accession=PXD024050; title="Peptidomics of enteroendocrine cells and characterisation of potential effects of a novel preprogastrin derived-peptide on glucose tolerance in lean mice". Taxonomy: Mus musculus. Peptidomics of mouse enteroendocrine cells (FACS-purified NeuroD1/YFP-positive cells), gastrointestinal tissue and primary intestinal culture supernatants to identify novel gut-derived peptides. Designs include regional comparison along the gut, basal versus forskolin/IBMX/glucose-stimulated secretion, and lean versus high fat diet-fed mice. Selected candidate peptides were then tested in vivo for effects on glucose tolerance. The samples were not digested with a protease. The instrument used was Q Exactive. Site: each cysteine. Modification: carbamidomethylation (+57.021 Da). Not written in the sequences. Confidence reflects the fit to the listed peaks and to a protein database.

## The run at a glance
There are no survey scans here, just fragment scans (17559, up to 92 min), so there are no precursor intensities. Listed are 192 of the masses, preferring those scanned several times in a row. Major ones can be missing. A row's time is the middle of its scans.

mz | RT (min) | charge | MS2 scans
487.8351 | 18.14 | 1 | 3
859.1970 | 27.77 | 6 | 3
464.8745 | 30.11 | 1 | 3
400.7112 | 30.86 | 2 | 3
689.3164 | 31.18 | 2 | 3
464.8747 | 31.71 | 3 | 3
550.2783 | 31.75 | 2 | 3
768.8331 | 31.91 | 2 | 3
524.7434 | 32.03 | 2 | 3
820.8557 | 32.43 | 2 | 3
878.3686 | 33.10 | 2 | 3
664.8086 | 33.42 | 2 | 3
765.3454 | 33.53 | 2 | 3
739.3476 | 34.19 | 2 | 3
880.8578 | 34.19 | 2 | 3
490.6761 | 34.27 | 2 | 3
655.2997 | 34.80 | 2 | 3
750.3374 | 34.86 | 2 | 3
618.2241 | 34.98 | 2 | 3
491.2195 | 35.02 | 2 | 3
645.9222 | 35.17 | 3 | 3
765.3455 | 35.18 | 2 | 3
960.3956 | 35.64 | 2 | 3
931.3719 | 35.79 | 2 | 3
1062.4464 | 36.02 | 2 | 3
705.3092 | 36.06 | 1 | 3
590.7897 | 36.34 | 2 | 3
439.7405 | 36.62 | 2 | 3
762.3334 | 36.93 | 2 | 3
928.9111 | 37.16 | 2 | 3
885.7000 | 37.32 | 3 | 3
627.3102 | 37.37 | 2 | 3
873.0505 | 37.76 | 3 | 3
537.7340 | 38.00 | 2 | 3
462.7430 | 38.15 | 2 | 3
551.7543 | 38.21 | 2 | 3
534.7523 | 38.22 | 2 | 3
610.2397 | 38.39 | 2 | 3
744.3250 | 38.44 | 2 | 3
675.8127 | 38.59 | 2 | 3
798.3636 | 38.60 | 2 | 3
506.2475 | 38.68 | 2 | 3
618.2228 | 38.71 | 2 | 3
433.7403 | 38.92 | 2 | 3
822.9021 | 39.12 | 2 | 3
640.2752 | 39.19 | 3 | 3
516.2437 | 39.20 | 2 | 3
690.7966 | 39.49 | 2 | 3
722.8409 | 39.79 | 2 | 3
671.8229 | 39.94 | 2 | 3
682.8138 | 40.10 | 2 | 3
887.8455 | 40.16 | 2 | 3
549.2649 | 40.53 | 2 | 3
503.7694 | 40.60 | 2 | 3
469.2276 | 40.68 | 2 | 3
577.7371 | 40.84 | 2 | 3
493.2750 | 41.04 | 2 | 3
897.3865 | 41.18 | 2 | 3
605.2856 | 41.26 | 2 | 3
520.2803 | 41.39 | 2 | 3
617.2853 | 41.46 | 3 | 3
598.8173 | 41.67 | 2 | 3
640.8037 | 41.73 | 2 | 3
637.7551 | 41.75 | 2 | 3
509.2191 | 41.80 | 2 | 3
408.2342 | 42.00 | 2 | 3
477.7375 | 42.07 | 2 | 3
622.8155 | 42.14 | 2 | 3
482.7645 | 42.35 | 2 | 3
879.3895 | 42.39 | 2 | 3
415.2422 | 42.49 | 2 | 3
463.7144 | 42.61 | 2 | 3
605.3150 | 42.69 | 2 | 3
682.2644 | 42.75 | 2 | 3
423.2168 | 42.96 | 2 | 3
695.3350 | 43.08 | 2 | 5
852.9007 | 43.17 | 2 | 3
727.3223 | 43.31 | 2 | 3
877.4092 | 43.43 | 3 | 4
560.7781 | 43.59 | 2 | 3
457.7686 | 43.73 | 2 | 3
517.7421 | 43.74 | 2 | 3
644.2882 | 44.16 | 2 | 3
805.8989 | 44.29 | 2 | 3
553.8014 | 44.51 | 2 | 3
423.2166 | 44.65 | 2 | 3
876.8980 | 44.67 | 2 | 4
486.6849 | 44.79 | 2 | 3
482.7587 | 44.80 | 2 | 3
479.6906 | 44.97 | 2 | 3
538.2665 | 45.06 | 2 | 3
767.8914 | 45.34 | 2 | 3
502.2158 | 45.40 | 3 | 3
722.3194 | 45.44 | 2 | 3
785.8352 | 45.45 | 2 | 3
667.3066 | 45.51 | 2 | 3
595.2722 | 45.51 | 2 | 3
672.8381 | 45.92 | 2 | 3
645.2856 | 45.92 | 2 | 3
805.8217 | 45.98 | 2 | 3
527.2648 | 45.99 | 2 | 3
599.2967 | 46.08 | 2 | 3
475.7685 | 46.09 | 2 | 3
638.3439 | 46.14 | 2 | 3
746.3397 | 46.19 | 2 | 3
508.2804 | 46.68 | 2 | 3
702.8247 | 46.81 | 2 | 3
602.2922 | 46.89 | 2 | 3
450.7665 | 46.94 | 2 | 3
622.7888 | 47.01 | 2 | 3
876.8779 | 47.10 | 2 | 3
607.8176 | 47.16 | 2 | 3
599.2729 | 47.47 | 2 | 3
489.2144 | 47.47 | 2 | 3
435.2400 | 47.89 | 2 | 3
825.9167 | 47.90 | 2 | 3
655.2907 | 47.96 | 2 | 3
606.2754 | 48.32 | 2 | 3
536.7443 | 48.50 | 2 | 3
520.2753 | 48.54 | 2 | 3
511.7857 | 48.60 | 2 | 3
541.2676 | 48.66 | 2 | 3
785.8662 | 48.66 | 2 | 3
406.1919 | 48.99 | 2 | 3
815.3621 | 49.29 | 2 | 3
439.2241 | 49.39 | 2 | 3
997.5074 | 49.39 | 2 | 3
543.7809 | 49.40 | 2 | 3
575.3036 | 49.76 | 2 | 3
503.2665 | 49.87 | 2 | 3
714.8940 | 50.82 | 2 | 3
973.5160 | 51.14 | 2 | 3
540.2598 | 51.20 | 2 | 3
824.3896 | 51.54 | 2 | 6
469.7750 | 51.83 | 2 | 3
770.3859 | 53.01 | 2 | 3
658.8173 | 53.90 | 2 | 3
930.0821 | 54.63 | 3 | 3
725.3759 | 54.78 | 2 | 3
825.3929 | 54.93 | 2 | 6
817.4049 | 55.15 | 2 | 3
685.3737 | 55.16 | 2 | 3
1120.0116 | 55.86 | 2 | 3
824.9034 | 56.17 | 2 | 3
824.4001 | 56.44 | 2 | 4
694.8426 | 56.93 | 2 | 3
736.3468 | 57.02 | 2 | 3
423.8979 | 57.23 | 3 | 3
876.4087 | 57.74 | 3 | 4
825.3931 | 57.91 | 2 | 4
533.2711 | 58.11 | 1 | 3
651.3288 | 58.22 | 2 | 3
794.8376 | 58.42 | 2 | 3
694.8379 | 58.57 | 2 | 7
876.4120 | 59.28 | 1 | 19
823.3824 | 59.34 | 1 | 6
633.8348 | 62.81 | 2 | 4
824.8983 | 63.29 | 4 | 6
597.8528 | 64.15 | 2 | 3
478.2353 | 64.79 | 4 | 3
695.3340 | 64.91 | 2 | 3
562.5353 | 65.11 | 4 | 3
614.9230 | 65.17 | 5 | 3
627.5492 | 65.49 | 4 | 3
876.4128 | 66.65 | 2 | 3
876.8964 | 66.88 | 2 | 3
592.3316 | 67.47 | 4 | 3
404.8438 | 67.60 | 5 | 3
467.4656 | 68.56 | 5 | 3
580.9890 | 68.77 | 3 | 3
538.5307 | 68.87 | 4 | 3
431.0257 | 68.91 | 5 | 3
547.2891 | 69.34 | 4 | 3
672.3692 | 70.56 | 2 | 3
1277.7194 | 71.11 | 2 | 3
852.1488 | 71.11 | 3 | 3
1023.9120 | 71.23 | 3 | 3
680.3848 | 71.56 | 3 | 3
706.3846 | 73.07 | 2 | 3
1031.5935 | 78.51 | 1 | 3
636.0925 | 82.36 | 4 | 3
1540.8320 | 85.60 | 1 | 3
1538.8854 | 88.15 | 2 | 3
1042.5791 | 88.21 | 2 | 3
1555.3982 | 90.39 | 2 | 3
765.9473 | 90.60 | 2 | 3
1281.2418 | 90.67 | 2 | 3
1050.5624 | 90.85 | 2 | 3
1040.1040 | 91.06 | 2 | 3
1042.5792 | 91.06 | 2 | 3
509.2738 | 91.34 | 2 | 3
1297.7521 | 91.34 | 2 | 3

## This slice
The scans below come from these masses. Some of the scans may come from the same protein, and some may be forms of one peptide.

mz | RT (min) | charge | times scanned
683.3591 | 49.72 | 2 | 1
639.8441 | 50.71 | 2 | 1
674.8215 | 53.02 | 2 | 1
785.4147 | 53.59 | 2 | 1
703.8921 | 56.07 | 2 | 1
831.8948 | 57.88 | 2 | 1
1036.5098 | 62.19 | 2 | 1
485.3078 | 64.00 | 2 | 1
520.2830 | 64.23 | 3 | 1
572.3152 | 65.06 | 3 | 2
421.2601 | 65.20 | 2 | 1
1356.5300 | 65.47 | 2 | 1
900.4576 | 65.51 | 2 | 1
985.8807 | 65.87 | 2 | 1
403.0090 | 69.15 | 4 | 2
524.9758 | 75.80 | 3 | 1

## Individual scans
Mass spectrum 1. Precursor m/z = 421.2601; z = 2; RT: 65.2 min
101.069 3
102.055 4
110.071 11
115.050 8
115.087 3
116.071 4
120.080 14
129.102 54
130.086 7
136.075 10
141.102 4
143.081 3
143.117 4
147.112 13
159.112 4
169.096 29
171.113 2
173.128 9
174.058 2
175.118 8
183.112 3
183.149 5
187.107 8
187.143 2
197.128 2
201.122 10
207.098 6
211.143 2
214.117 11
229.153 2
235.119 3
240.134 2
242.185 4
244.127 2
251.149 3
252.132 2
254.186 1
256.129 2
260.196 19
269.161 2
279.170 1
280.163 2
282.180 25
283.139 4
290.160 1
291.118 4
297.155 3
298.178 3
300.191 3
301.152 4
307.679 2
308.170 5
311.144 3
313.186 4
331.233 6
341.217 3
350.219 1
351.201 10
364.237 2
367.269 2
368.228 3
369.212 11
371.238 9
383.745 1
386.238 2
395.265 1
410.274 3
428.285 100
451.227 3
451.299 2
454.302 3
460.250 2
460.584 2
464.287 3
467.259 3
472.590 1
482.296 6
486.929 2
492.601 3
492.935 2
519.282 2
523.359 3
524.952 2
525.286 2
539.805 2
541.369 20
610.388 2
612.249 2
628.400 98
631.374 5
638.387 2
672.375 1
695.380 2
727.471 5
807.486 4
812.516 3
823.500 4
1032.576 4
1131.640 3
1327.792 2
Fragment matches: 147.112 is y1 +K; 260.196 is y2 +L; 331.233 is y3 +A; 428.285 is y4 +P; 541.369 is y5 +L; 628.400 is y6 +S; 727.471 is y7 +V; 364.237 is y7(2+); 115.050 is b2 +GG; 214.117 is b3 +V; 301.152 is b4 +S; 129.102 is y1-18; 130.086 is y1-17; 242.185 is y2-18; 410.274 is y4-18; 610.388 is y6-18; 383.745 is y8-18(2+); 283.139 is b4-18; 141.102 is int PA-28; 159.112 is int VS-28; 169.096 is int PA; 173.128 is int SL-28; 183.112 is int SL-18; 183.149 is int LP-28; 187.107 is int VS; 201.122 is int SL; 211.143 is int LP; 244.127 is int GVS; 282.180 is int LPA; 300.191 is int VSL; 369.212 is int SLPA; 395.265 is int LPAL
Potential peptides:
1. GGVSLPALK [secure]
Source protein: Histone H1.5 (H1-5, P43276)

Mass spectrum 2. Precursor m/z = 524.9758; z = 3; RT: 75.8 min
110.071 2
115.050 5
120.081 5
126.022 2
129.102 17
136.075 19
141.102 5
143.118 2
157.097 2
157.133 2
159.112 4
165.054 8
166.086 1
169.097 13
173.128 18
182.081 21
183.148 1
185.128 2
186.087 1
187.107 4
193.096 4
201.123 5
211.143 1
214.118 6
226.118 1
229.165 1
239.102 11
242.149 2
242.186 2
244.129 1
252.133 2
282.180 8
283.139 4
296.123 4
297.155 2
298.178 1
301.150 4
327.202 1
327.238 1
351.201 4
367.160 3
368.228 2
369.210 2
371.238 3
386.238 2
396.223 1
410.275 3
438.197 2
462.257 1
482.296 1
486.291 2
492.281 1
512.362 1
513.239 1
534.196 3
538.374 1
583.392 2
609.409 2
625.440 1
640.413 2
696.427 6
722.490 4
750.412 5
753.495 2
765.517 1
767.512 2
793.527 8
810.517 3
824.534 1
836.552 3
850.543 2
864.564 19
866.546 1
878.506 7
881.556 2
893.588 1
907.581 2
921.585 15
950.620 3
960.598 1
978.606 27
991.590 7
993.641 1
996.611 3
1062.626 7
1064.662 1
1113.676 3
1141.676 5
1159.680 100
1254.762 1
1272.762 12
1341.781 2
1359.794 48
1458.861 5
Compared with scan 1, the neutral mass is about 731.40 Da heavier. Recurring here: scan 1's b2, b3 and b4. Moved by the same mass: that scan's y1 to 878.506 (y9 here), y2 to 991.590 (y10 here), y3 to 1062.626 (y11 here), y4 to 1159.680 (y12 here), y5 to 1272.762 (y13 here).
Fragment matches: 182.081 is y1 +Y; 239.102 is y2 +G; 296.123 is y3 +G; 367.160 is y4 +A; 438.197 is y5 +A; 750.412 is y8 +KAL; 878.506 is y9 +K; 991.590 is y10 +L; 1062.626 is y11 +A; 1159.680 is y12 +P; 1272.762 is y13 +L; 1359.794 is y14 +S; 1458.861 is y15 +V; 115.050 is b2 +GG; 214.118 is b3 +V; 301.150 is b4 +S; 1341.781 is y14-18; 283.139 is b4-18; 396.223 is b5-18; 129.102 is int GV-28; 141.102 is int PA-28; 157.097 is int GV; 157.133 is int AL-28; 159.112 is int VS-28; 169.097 is int PA; 173.128 is int SL-28; 183.148 is int LP-28; 185.128 is int AL; 186.087 is int AGG; 187.107 is int VS; 201.123 is int SL; 211.143 is int LP; 226.118 is int GVS-18; 242.186 is int LK; 244.129 is int GVS; 282.180 is int LPA; 298.178 is int SLP; 327.202 is int ALAA; 369.210 is int SLPA; 410.275 is int PALK; 609.409 is int PALKKA; 136.075 is immonium Y
Potential peptides:
1. GGVSLPALKKALAAGGY [secure]
Source protein: Histone H1.5 (H1-5, P43276)

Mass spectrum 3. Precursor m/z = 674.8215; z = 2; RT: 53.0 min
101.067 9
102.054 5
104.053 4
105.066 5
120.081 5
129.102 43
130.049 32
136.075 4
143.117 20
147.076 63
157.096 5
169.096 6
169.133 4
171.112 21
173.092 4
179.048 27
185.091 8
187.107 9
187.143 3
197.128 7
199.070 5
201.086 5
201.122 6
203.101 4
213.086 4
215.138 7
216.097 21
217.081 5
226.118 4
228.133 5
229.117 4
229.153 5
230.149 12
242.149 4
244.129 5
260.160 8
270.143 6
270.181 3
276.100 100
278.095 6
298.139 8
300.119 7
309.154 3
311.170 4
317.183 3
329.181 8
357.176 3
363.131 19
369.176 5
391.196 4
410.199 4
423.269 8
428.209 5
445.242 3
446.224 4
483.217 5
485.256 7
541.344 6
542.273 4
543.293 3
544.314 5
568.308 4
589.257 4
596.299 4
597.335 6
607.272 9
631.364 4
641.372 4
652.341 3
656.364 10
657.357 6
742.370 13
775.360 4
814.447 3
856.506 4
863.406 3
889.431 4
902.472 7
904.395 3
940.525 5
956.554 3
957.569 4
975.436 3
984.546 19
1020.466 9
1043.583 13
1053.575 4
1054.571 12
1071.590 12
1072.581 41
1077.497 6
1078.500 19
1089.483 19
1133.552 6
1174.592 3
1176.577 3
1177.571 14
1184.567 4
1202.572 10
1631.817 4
Fragment matches: 147.076 is y1 +Q; 260.160 is y2 +I; 317.183 is y3 +G; 445.242 is y5 +AG; 742.370 is y8 +PAE; 391.196 is b3 +FKD; 607.272 is b5 +SE; 775.360 is b7 +PA; 904.395 is b8 +E; 975.436 is b9 +A; 1089.483 is b11 +GG; 1202.572 is b12 +I; 130.049 is y1-17; 242.149 is y2-18; 357.176 is y4-17; 428.209 is y5-17; 589.257 is b5-18; 1184.567 is b12-18; 228.133 is int GGI; 298.139 is int EPA; 369.176 is int PAEA; 483.217 is int PAEAGG; 102.054 is immonium E; 120.081 is immonium F
Potential peptides:
1. FKDSEPAEAGGIQ [secure]
Source protein: Sorting nexin-9 (Snx9, Q91VH2)

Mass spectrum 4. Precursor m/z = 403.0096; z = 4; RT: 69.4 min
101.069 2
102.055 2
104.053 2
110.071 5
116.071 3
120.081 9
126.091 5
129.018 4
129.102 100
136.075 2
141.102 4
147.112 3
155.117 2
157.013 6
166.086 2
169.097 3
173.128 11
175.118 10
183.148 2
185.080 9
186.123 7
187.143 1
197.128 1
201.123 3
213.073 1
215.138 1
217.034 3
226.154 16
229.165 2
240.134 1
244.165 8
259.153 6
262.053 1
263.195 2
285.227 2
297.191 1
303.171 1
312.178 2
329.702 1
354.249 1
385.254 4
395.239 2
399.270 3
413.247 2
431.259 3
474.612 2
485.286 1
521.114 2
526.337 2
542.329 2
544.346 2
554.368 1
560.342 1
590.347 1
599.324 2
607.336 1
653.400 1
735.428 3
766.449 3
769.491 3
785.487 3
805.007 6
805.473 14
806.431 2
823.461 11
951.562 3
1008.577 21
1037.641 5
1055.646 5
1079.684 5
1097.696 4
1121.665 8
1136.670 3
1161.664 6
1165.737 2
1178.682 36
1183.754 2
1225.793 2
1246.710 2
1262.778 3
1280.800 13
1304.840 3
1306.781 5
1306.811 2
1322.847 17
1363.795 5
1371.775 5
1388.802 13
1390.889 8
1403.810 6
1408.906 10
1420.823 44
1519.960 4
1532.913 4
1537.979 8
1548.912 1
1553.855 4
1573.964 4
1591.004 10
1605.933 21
Fragment matches: 147.112 is y1 +K; 244.165 is y2 +P; 560.342 is y5 +TSK; 785.487 is y7 +PK; 1055.646 is y10 +AAK; 1183.754 is y11 +K; 1280.800 is y12 +P; 1408.906 is y13 +K; 201.123 is b2 +TV; 554.368 is b5 +KPK; 129.102 is y1-18; 226.154 is y2-18; 354.249 is y3-18; 542.329 is y5-18; 1037.641 is y10-18; 1165.737 is y11-18; 1262.778 is y12-18; 1390.889 is y13-18; 173.128 is a2; 805.007 is prec(2+)
Potential peptides:
1. TVKPKAAKPKTSKPK [probable]

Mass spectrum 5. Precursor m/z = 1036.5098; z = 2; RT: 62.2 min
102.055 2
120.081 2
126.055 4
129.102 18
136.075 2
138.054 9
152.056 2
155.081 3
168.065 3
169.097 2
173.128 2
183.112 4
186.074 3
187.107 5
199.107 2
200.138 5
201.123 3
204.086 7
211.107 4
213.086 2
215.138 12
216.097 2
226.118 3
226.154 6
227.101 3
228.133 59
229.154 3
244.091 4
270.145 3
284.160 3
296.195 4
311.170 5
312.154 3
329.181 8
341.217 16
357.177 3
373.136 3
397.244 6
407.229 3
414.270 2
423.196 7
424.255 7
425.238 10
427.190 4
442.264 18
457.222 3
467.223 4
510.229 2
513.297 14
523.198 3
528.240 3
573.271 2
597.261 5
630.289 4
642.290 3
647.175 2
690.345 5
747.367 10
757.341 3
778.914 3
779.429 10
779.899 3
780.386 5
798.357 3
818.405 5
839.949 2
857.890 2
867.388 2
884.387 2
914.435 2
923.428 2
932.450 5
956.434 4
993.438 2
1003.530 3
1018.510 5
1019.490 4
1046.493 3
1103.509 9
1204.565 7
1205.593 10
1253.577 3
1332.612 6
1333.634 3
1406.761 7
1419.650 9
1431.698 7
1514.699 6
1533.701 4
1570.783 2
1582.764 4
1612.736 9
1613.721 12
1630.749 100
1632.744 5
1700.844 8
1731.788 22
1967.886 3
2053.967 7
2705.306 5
Fragment matches: 690.345 is y6; 747.367 is y7 +G; 818.405 is y8 +A; 932.450 is y9 +N; 1046.493 is y10 +N; 1103.509 is y11 +G; 1204.565 is y12 +T; 1332.612 is y14 +GA; 1419.650 is y15 +S; 1533.701 is y16 +N; 1630.749 is y17 +P; 1731.788 is y18 +T; 228.133 is b2 +LN; 341.217 is b3 +I; 442.264 is b4 +T; 914.435 is y9-18; 1612.736 is y17-18; 1613.721 is y17-17; 857.890 is y18-17(2+); 211.107 is b2-17; 424.255 is b4-18; 425.238 is b4-17; 780.386 is b8-17; 200.138 is a2; 414.270 is a4; 155.081 is int GP; 199.107 is int TP; 215.138 is int IT; 216.097 is int SGA; 226.118 is int AGP; 226.154 is int PK; 311.170 is int NIT-18; 329.181 is int NIT; 427.190 is int PNSGA; 528.240 is int PNSGAT; 573.271 is int PKSME; 102.055 is immonium E
Potential peptides:
1. LNITPNSGATGNNAGPKSMEV [secure]
Source protein: Protein NDRG1 (Ndrg1, Q62433)

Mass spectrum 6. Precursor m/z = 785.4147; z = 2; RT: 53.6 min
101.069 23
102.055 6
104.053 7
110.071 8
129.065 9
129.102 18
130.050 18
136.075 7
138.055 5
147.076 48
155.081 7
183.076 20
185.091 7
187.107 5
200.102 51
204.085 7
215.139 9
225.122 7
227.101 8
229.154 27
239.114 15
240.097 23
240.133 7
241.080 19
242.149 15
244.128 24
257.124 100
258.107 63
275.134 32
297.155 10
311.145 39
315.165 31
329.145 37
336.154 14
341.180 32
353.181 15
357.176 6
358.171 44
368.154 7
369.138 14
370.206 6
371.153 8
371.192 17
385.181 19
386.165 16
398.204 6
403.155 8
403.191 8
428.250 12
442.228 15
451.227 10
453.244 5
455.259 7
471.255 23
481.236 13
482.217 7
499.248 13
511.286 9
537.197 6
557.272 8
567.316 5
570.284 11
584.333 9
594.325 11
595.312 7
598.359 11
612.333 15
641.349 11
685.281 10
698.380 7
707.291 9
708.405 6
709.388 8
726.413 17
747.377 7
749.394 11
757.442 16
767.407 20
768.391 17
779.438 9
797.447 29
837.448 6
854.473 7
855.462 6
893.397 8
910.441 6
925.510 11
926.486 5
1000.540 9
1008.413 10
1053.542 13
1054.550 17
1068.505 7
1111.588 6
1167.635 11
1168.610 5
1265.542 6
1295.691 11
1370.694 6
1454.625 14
Fragment matches: 147.076 is y1 +Q; 275.134 is y2 +Q; 403.191 is y3 +Q; 1000.540 is y8; 200.102 is b2 +AQ; 329.145 is b3 +E; 442.228 is b4 +L; 570.284 is b5 +Q; 698.380 is b6 +K; 797.447 is b7 +V; 925.510 is b8 +Q; 1054.550 is b9 +E; 1167.635 is b10 +L; 1295.691 is b11 +Q; 129.065 is y1-18; 130.050 is y1-17; 257.124 is y2-18; 258.107 is y2-17; 385.181 is y3-18; 386.165 is y3-17; 499.248 is y4-17; 612.333 is y10-18(2+); 183.076 is b2-17; 341.180 is b6-17(2+); 779.438 is b7-18; 353.181 is int QEL-18; 357.176 is int VQE; 370.206 is int LQQ; 371.192 is int QEL; 101.069 is immonium Q; 102.055 is immonium E
Potential peptides:
1. AQELQKVQELQQQ [secure]
Source protein: Myosin-14 (Myh14, Q6URW6)

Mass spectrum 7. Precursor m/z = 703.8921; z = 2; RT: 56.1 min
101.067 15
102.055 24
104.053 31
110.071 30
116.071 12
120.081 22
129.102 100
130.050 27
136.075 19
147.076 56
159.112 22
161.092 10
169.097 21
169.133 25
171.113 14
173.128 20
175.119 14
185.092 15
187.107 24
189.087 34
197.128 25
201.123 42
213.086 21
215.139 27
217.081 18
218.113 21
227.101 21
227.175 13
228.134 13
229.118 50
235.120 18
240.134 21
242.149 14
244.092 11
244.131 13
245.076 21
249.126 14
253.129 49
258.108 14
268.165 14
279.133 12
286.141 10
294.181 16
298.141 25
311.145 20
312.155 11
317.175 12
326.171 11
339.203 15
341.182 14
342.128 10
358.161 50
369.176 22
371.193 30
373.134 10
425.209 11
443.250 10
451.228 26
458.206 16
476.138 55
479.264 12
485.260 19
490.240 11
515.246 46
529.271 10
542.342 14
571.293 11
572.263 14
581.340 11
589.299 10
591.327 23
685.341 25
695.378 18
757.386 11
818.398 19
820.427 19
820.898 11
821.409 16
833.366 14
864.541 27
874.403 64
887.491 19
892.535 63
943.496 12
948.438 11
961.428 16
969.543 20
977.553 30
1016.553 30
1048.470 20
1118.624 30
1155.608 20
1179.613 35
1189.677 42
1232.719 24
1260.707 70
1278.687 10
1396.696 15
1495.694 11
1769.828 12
Fragment matches: 147.076 is y1 +Q; 218.113 is y2 +A; 515.246 is y5 +PEA; 1179.613 is y12; 1278.687 is y13 +V; 542.342 is b5; 892.535 is b9; 1118.624 is b11 +PE; 1189.677 is b12 +A; 1260.707 is b13 +A; 130.050 is y1-17; 864.541 is a9; 1232.719 is a13; 695.378 is prec-17(2+); 102.055 is immonium E
Potential peptides:
1. KVASRPGPVPEAAQ [secure]
Source protein: Myosin-14 (Myh14, Q6URW6)

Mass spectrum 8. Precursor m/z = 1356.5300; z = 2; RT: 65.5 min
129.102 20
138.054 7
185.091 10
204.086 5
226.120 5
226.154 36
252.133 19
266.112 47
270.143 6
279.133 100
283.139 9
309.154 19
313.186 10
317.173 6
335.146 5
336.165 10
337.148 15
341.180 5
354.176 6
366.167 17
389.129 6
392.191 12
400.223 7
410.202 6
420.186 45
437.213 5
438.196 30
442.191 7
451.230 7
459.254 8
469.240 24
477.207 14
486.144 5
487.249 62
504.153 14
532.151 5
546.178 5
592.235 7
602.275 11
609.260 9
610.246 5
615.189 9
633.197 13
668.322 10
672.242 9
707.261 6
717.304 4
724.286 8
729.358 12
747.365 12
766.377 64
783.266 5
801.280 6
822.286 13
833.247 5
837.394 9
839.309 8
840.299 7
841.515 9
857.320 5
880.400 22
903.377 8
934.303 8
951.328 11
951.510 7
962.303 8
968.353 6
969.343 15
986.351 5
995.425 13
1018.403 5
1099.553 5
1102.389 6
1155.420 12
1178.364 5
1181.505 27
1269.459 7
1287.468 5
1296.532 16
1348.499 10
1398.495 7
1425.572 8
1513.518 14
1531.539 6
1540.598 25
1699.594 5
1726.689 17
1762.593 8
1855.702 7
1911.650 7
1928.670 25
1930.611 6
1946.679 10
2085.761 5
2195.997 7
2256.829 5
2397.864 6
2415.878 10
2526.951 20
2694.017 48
Fragment matches: 279.133 is y2 +PY; 366.167 is y3 +S; 668.322 is y6 +KSS; 880.400 is y8 +DP; 995.425 is y9 +D; 1181.505 is y10 +W; 1296.532 is y11 +D; 1425.572 is y12 +E; 1540.598 is y13 +D; 1726.689 is y14 +W; 2085.761 is y17 +DDE; 2526.951 is y22; 283.139 is b3 +QGP; 354.176 is b4 +A; 857.320 is b9; 1287.468 is b12 +EWD; 1531.539 is b14 +ED; 747.365 is y7-18; 266.112 is b3-17; 336.165 is b4-18; 337.148 is b4-17; 437.213 is b5-18; 438.196 is b5-17; 609.260 is b7-18; 610.246 is b7-17; 724.286 is b8-18; 839.309 is b9-18; 840.299 is b9-17; 968.353 is b10-18; 969.343 is b10-17; 1155.420 is b11-17; 1269.459 is b12-18; 1398.495 is b13-18; 1513.518 is b14-18; 1699.594 is b15-18; 185.091 is int SP; 226.154 is int PK; 252.133 is int PAT-18; 270.143 is int PAT; 313.186 is int PKS; 341.180 is int DPK; 389.129 is int TGDD; 442.191 is int PATGD; 487.249 is int PKSSS; 546.178 is int DDEW
Potential peptides:
1. QGPATGDDDEWDEDWDDPKSSSPY [secure]
Source protein: Sorting nexin-9 (Snx9, Q91VH2)

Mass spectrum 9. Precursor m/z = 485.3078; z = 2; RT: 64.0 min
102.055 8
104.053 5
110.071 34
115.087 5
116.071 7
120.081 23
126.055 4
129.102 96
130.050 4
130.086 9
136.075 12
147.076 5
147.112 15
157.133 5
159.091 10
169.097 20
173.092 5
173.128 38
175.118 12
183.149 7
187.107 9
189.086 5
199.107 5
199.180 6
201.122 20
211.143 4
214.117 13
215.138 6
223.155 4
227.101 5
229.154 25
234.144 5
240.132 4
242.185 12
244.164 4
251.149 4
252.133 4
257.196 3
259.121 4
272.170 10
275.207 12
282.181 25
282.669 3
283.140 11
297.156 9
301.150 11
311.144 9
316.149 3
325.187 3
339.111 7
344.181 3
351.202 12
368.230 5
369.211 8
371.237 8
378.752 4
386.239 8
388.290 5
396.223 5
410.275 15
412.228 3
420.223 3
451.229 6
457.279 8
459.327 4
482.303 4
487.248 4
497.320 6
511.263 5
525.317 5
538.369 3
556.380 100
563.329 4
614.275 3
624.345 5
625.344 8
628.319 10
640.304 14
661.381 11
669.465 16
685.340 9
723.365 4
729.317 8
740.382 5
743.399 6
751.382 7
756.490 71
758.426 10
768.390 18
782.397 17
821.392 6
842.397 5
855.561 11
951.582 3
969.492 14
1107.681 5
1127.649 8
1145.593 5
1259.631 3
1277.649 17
Relative to scan 1, this peptide measures about 128.10 Da heavier. Recurring here: scan 1's b3, b4 and y1. Moved by the same mass: that scan's y2 to 388.290 (y3 here), y3 to 459.327 (y4 here), y4 to 556.380 (y5 here), y5 to 669.465 (y6 here), y6 to 756.490 (y7 here).
Fragment matches: 147.112 is y1 +K; 275.207 is y2 +K; 388.290 is y3 +L; 459.327 is y4 +A; 556.380 is y5 +P; 669.465 is y6 +L; 756.490 is y7 +S; 378.752 is y7(2+); 855.561 is y8 +V; 214.117 is b3 +GGV; 301.150 is b4 +S; 129.102 is y1-18; 130.086 is y1-17; 257.196 is y2-18; 283.140 is b4-18; 396.223 is b5-18; 282.181 is int LPA; 369.211 is int SLPA; 410.275 is int PALK
Potential peptides:
1. GGVSLPALKK [secure]
Source protein: Histone H1.5 (H1-5, P43276)

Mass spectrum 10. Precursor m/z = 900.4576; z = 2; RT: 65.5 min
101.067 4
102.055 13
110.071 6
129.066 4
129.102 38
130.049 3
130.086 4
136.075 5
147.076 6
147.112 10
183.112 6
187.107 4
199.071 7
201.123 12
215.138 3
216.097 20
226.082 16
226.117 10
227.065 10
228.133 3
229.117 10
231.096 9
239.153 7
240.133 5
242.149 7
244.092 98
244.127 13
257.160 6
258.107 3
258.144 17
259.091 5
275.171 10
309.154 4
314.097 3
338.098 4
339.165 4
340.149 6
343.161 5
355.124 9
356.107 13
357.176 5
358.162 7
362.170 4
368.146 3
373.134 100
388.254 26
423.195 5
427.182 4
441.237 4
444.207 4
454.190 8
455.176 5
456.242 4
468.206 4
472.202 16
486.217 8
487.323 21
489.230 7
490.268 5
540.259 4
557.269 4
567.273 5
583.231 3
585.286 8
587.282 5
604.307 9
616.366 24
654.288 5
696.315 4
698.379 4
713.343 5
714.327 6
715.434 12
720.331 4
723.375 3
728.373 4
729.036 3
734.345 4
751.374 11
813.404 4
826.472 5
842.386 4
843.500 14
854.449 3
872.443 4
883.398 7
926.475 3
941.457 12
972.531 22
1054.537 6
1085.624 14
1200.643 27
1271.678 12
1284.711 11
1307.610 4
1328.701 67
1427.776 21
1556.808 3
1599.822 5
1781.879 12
Fragment matches: 147.112 is y1 +K; 275.171 is y2 +Q; 388.254 is y3 +L; 487.323 is y4 +V; 616.366 is y5 +E; 715.434 is y6 +V; 843.500 is y7 +Q; 972.531 is y8 +E; 1085.624 is y9 +L; 1200.643 is y10 +D; 1271.678 is y11 +A; 1328.701 is y12 +G; 1427.776 is y13 +V; 1556.808 is y14 +E; 244.092 is b2 +NE; 373.134 is b3 +E; 472.202 is b4 +V; 129.102 is y1-18; 130.086 is y1-17; 257.160 is y2-18; 258.144 is y2-17; 826.472 is y7-17; 226.082 is b2-18; 227.065 is b2-17; 355.124 is b3-18; 356.107 is b3-17; 454.190 is b4-18; 455.176 is b4-17; 583.231 is b6-17; 216.097 is a2; 444.207 is a4; 129.066 is int GA; 201.123 is int EV-28; 228.133 is int QV; 229.117 is int EV; 231.096 is int EE-28; 242.149 is int LQ; 258.107 is int EQ; 259.091 is int EE; 339.165 is int EQV-18; 340.149 is int EEV-18; 343.161 is int VGAD; 357.176 is int EQV; 358.162 is int EEV; 456.242 is int QVEV; 486.217 is int DLEQ; 102.055 is immonium E
Potential peptides:
1. NEEVGADLEQVEVLQK [secure]
Source protein: Spectrin alpha chain, non-erythrocytic 1 (Sptan1, P16546)

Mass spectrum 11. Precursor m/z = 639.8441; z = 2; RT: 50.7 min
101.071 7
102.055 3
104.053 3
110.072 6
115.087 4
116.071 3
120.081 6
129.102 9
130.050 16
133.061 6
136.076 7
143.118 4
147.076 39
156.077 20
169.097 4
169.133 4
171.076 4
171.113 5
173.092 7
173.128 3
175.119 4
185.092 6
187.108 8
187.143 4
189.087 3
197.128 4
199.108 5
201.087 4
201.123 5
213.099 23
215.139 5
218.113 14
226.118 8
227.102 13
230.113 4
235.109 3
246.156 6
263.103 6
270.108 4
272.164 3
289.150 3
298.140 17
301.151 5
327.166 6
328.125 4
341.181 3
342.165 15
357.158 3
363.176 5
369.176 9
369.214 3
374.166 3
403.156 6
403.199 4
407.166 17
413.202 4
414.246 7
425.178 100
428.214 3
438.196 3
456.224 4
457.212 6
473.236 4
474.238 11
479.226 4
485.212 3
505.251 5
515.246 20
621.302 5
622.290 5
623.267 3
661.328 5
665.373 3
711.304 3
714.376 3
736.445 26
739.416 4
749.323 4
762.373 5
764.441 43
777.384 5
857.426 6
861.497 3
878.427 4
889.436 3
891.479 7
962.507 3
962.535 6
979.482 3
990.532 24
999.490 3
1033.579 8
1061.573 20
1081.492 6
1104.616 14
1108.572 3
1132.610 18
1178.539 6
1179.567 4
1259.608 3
Relative to scan 7, the neutral mass is about 128.10 Da lighter. Recurring here: scan 7's y1, y2 and y5. Shifted by that mass: that scan's b5 to 414.246 (b4 here), b9 to 764.441 (b8 here), b11 to 990.532 (b10 here), b12 to 1061.573 (b11 here), b13 to 1132.610 (b12 here).
Fragment matches: 147.076 is y1 +Q; 218.113 is y2 +A; 289.150 is y3 +A; 515.246 is y5 +PE; 1108.572 is y11; 171.113 is b2 +VA; 414.246 is b4 +SR; 665.373 is b7 +PGP; 764.441 is b8 +V; 861.497 is b9 +P; 990.532 is b10 +E; 1061.573 is b11 +A; 1132.610 is b12 +A; 130.050 is y1-17; 201.087 is y2-17; 143.118 is a2; 736.445 is a8; 962.535 is a10; 1033.579 is a11; 1104.616 is a12; 298.140 is int PEA; 369.176 is int PEAA; 101.071 is immonium Q; 102.055 is immonium E
Potential peptides:
1. VASRPGPVPEAAQ [secure]
Source protein: Myosin-14 (Myh14, Q6URW6)

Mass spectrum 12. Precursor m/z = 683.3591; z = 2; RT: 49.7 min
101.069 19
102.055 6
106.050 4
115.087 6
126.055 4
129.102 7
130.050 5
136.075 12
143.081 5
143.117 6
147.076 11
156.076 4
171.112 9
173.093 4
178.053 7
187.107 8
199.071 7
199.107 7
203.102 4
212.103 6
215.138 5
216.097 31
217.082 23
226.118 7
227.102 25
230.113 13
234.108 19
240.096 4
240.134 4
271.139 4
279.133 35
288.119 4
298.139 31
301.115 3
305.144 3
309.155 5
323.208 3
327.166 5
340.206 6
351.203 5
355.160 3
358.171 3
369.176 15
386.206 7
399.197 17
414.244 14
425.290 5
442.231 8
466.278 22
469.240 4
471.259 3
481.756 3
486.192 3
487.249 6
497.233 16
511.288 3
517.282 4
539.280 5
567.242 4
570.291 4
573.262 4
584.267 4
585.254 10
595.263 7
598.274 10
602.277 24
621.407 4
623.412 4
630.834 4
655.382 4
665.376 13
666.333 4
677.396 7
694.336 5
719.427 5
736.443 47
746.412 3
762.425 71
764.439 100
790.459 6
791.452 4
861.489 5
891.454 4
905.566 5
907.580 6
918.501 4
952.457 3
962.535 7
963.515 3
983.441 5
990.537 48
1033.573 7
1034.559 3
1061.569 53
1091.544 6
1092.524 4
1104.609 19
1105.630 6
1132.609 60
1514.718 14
Compared with scan 11, this peptide measures about 87.03 Da heavier. Recurring here: that scan's b2, b4, b7, b8, b9, b10, b11 and b12. Shifted by that mass: that scan's y1 to 234.108 (y2 here), y2 to 305.144 (y3 here), y5 to 602.277 (y6 here).
Fragment matches: 106.050 is y1 +S; 234.108 is y2 +Q; 305.144 is y3 +A; 602.277 is y6 +PEA; 171.112 is b2 +VA; 414.244 is b4 +SR; 665.376 is b7 +PGP; 764.439 is b8 +V; 861.489 is b9 +P; 990.537 is b10 +E; 1061.569 is b11 +A; 1132.609 is b12 +A; 630.834 is b13(2+) +Q; 216.097 is y2-18; 217.082 is y2-17; 288.119 is y3-17; 358.171 is y4-18; 584.267 is y6-18; 585.254 is y6-17; 1091.544 is y11-17; 240.134 is b3-18; 143.117 is a2; 736.443 is a8; 962.535 is a10; 1033.573 is a11; 1104.609 is a12; 271.139 is int AAQ; 298.139 is int PEA; 351.203 is int PGPV; 369.176 is int PEAA; 497.233 is int PEAAQ; 101.069 is immonium Q; 102.055 is immonium E
Potential peptides:
1. VASRPGPVPEAAQS [secure]
Source protein: Myosin-14 (Myh14, Q6URW6)

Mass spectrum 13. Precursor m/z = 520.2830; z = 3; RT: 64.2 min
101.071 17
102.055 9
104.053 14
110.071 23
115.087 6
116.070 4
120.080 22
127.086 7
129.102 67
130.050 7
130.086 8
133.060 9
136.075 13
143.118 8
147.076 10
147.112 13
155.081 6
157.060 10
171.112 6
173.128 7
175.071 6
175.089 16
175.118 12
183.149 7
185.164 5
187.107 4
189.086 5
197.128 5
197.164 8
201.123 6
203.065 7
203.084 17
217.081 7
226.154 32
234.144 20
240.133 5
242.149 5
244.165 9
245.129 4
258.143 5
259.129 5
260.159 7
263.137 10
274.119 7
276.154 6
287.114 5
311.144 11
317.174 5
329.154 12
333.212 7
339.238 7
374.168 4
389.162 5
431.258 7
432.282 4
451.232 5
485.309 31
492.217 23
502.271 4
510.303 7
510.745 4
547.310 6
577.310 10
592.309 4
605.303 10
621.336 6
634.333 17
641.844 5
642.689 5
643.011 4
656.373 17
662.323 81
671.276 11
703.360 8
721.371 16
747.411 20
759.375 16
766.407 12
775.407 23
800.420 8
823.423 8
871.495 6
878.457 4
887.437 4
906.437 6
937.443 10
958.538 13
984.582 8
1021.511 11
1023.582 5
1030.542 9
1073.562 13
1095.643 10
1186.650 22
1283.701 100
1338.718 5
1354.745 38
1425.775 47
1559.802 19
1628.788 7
Fragment matches: 147.076 is y1 +Q; 260.159 is y2 +L; 485.309 is y4 +PK; 656.373 is y6 +GN; 329.154 is b3 +RGD; 492.217 is b4 +Y; 605.303 is b5 +I; 662.323 is b6 +G; 775.407 is b7 +L; 130.050 is y1-17; 242.149 is y2-18; 311.144 is b3-18; 577.310 is a5; 634.333 is a6; 747.411 is a7; 101.071 is immonium Q; 136.075 is immonium Y
Potential peptides:
1. RGDYIGLQGNPKLQ [secure]
Source protein: Unconventional myosin-Ia (Myo1a, O88329)
Another precursor seems to contribute: KIETRDGKLVSESSDVVSK/4 at m/z 520.03, with 147.112 is y1; 234.144 is y2; 333.212 is y3; 432.282 is y4; 547.310 is y5; 721.371 is y7; 800.420 is b7; 937.443 is y9

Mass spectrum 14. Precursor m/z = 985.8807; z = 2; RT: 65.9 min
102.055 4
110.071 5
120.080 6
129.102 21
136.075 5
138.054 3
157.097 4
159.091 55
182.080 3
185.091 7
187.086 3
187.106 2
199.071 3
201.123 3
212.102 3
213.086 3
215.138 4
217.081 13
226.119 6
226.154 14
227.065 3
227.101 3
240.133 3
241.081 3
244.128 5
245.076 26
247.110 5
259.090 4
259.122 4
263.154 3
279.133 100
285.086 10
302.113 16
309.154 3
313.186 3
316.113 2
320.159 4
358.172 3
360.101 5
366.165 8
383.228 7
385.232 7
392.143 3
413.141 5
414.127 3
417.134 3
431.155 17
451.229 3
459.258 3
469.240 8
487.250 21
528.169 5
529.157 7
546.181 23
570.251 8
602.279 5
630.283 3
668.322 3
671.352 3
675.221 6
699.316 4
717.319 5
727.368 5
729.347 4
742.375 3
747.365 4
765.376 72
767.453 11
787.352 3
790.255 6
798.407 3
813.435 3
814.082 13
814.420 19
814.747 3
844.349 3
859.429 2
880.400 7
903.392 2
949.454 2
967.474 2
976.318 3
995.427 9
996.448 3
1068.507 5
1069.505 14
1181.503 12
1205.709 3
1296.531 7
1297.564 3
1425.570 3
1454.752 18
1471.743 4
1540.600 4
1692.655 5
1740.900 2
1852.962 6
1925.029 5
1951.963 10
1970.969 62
Relative to scan 8, the neutral mass is about 741.30 Da lighter. Shared peaks include that scan's y3, y6, y8, y9, y10, y11, y12 and y13. Moved by the same mass: scan 8's b12 to 546.181 (b4 here), b14 to 790.255 (b6 here).
Fragment matches: 182.080 is y1 +Y; 279.133 is y2 +P; 366.165 is y3 +S; 668.322 is y6 +KSS; 765.376 is y7 +P; 880.400 is y8 +D; 995.427 is y9 +D; 1181.503 is y10 +W; 1296.531 is y11 +D; 1425.570 is y12 +E; 1540.600 is y13 +D; 245.076 is b2 +DE; 431.155 is b3 +W; 546.181 is b4 +D; 675.221 is b5 +E; 790.255 is b6 +D; 747.365 is y7-18; 227.065 is b2-18; 413.141 is b3-18; 528.169 is b4-18; 217.081 is a2; 157.097 is int SP-28; 185.091 is int SP; 213.086 is int DP; 226.154 is int PK; 302.113 is int WD; 313.186 is int PKS; 360.101 is int DED; 487.250 is int PKSSS; 102.055 is immonium E; 136.075 is immonium Y; 159.091 is immonium W
Potential peptides:
1. DEWDEDWDDPKSSSPY [secure]
Source protein: Sorting nexin-9 (Snx9, Q91VH2)

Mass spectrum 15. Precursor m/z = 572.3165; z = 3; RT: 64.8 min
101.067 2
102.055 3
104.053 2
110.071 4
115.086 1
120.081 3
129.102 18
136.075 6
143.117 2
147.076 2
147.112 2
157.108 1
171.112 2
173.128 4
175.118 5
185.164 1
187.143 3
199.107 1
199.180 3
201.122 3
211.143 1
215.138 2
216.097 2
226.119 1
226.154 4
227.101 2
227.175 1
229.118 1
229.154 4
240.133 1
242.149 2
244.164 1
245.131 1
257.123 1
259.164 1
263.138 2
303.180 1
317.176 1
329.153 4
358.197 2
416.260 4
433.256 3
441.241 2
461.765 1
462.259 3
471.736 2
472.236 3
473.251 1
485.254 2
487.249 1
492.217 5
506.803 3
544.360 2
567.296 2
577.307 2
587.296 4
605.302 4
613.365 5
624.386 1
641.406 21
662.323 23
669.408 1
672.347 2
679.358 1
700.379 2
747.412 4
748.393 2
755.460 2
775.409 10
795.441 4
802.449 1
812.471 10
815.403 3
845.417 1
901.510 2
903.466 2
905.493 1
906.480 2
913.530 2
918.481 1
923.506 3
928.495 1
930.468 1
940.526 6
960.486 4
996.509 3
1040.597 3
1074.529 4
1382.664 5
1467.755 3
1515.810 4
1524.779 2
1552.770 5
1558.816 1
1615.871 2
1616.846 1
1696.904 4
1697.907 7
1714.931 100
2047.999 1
Relative to scan 13, this peptide measures about 156.10 Da heavier. Recurring here: that scan's b3, b4, b5, b6 and b7. Shifted by that mass: scan 13's y1 to 303.180 (y2 here), y2 to 416.260 (y3 here), y4 to 641.406 (y5 here), y6 to 812.471 (y7 here).
Fragment matches: 175.118 is y1 +R; 303.180 is y2 +Q; 416.260 is y3 +L; 544.360 is y4 +K; 641.406 is y5 +P; 812.471 is y7 +GN; 940.526 is y8 +Q; 1558.816 is y14; 329.153 is b3 +RGD; 492.217 is b4 +Y; 605.302 is b5 +I; 662.323 is b6 +G; 775.409 is b7 +L; 903.466 is b8 +Q; 960.486 is b9 +G; 1074.529 is b10 +N; 157.108 is y1-18; 624.386 is y5-17; 795.441 is y7-17; 923.506 is y8-17; 462.259 is y8-17(2+); 587.296 is b5-18; 471.736 is b9-18(2+); 472.236 is b9-17(2+); 577.307 is a5; 747.412 is a7; 1714.931 is prec; 136.075 is immonium Y
Potential peptides:
1. RGDYIGLQGNPKLQR [secure]
Source protein: Unconventional myosin-Ia (Myo1a, O88329)

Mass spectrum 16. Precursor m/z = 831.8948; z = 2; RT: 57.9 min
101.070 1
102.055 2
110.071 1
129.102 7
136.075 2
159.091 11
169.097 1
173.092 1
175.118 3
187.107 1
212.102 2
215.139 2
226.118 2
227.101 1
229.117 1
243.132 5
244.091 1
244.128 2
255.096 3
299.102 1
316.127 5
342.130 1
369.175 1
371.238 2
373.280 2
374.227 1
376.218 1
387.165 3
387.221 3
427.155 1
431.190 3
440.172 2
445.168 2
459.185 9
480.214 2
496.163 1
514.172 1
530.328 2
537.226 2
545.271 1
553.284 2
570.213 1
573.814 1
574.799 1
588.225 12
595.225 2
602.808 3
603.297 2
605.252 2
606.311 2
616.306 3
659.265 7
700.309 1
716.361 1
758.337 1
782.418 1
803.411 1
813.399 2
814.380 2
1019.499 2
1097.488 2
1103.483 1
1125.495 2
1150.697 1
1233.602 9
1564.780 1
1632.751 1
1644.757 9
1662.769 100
Fragment matches: 376.218 is y4; 606.311 is y6 +TE; 1019.499 is y10; 758.337 is b7; 102.055 is y1-18; 514.172 is b5-17; 101.070 is a1
Potential peptides:
1. QGETDLNDAITEAGKT [probable]
Source protein: Sorting nexin-9 (Snx9, Q91VH2)

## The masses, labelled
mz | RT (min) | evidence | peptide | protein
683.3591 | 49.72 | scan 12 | VASRPGPVPEAAQS | Myh14
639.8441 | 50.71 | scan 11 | VASRPGPVPEAAQ | Myh14
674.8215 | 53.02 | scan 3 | FKDSEPAEAGGIQ | Snx9
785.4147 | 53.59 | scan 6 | AQELQKVQELQQQ | Myh14
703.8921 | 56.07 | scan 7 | KVASRPGPVPEAAQ | Myh14
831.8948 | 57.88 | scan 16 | QGETDLNDAITEAGKT | Snx9
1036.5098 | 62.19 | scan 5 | LNITPNSGATGNNAGPKSMEV | Ndrg1
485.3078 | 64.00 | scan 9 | GGVSLPALKK | H1-5
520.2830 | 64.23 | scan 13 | RGDYIGLQGNPKLQ | Myo1a
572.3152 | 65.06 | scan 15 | RGDYIGLQGNPKLQR | Myo1a
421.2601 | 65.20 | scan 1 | GGVSLPALK | H1-5
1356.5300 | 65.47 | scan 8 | QGPATGDDDEWDEDWDDPKSSSPY | Snx9
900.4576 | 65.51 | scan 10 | NEEVGADLEQVEVLQK | Sptan1
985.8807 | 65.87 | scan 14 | DEWDEDWDDPKSSSPY | Snx9
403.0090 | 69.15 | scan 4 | TVKPKAAKPKTSKPK | -
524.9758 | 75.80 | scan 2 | GGVSLPALKKALAAGGY | H1-5

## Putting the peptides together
- Scans 1, 2 and 9: 3 peptides of Histone H1.5 (H1-5, P43276). These scans cover residues 55-71 of its 223 residues.
- Scans 3, 8, 14 and 16: 4 peptides of Sorting nexin-9 (Snx9, Q91VH2). These scans cover residues 154-190 and 455-470 of its 595 residues.
- Scans 6, 7, 11 and 12: 4 peptides of Myosin-14 (Myh14, Q6URW6). These scans cover residues 12-26 and 879-891 of its 2000 residues.
- Scans 13 and 15: 2 peptides of Unconventional myosin-Ia (Myo1a, O88329). These scans cover residues 870-884 of its 1043 residues.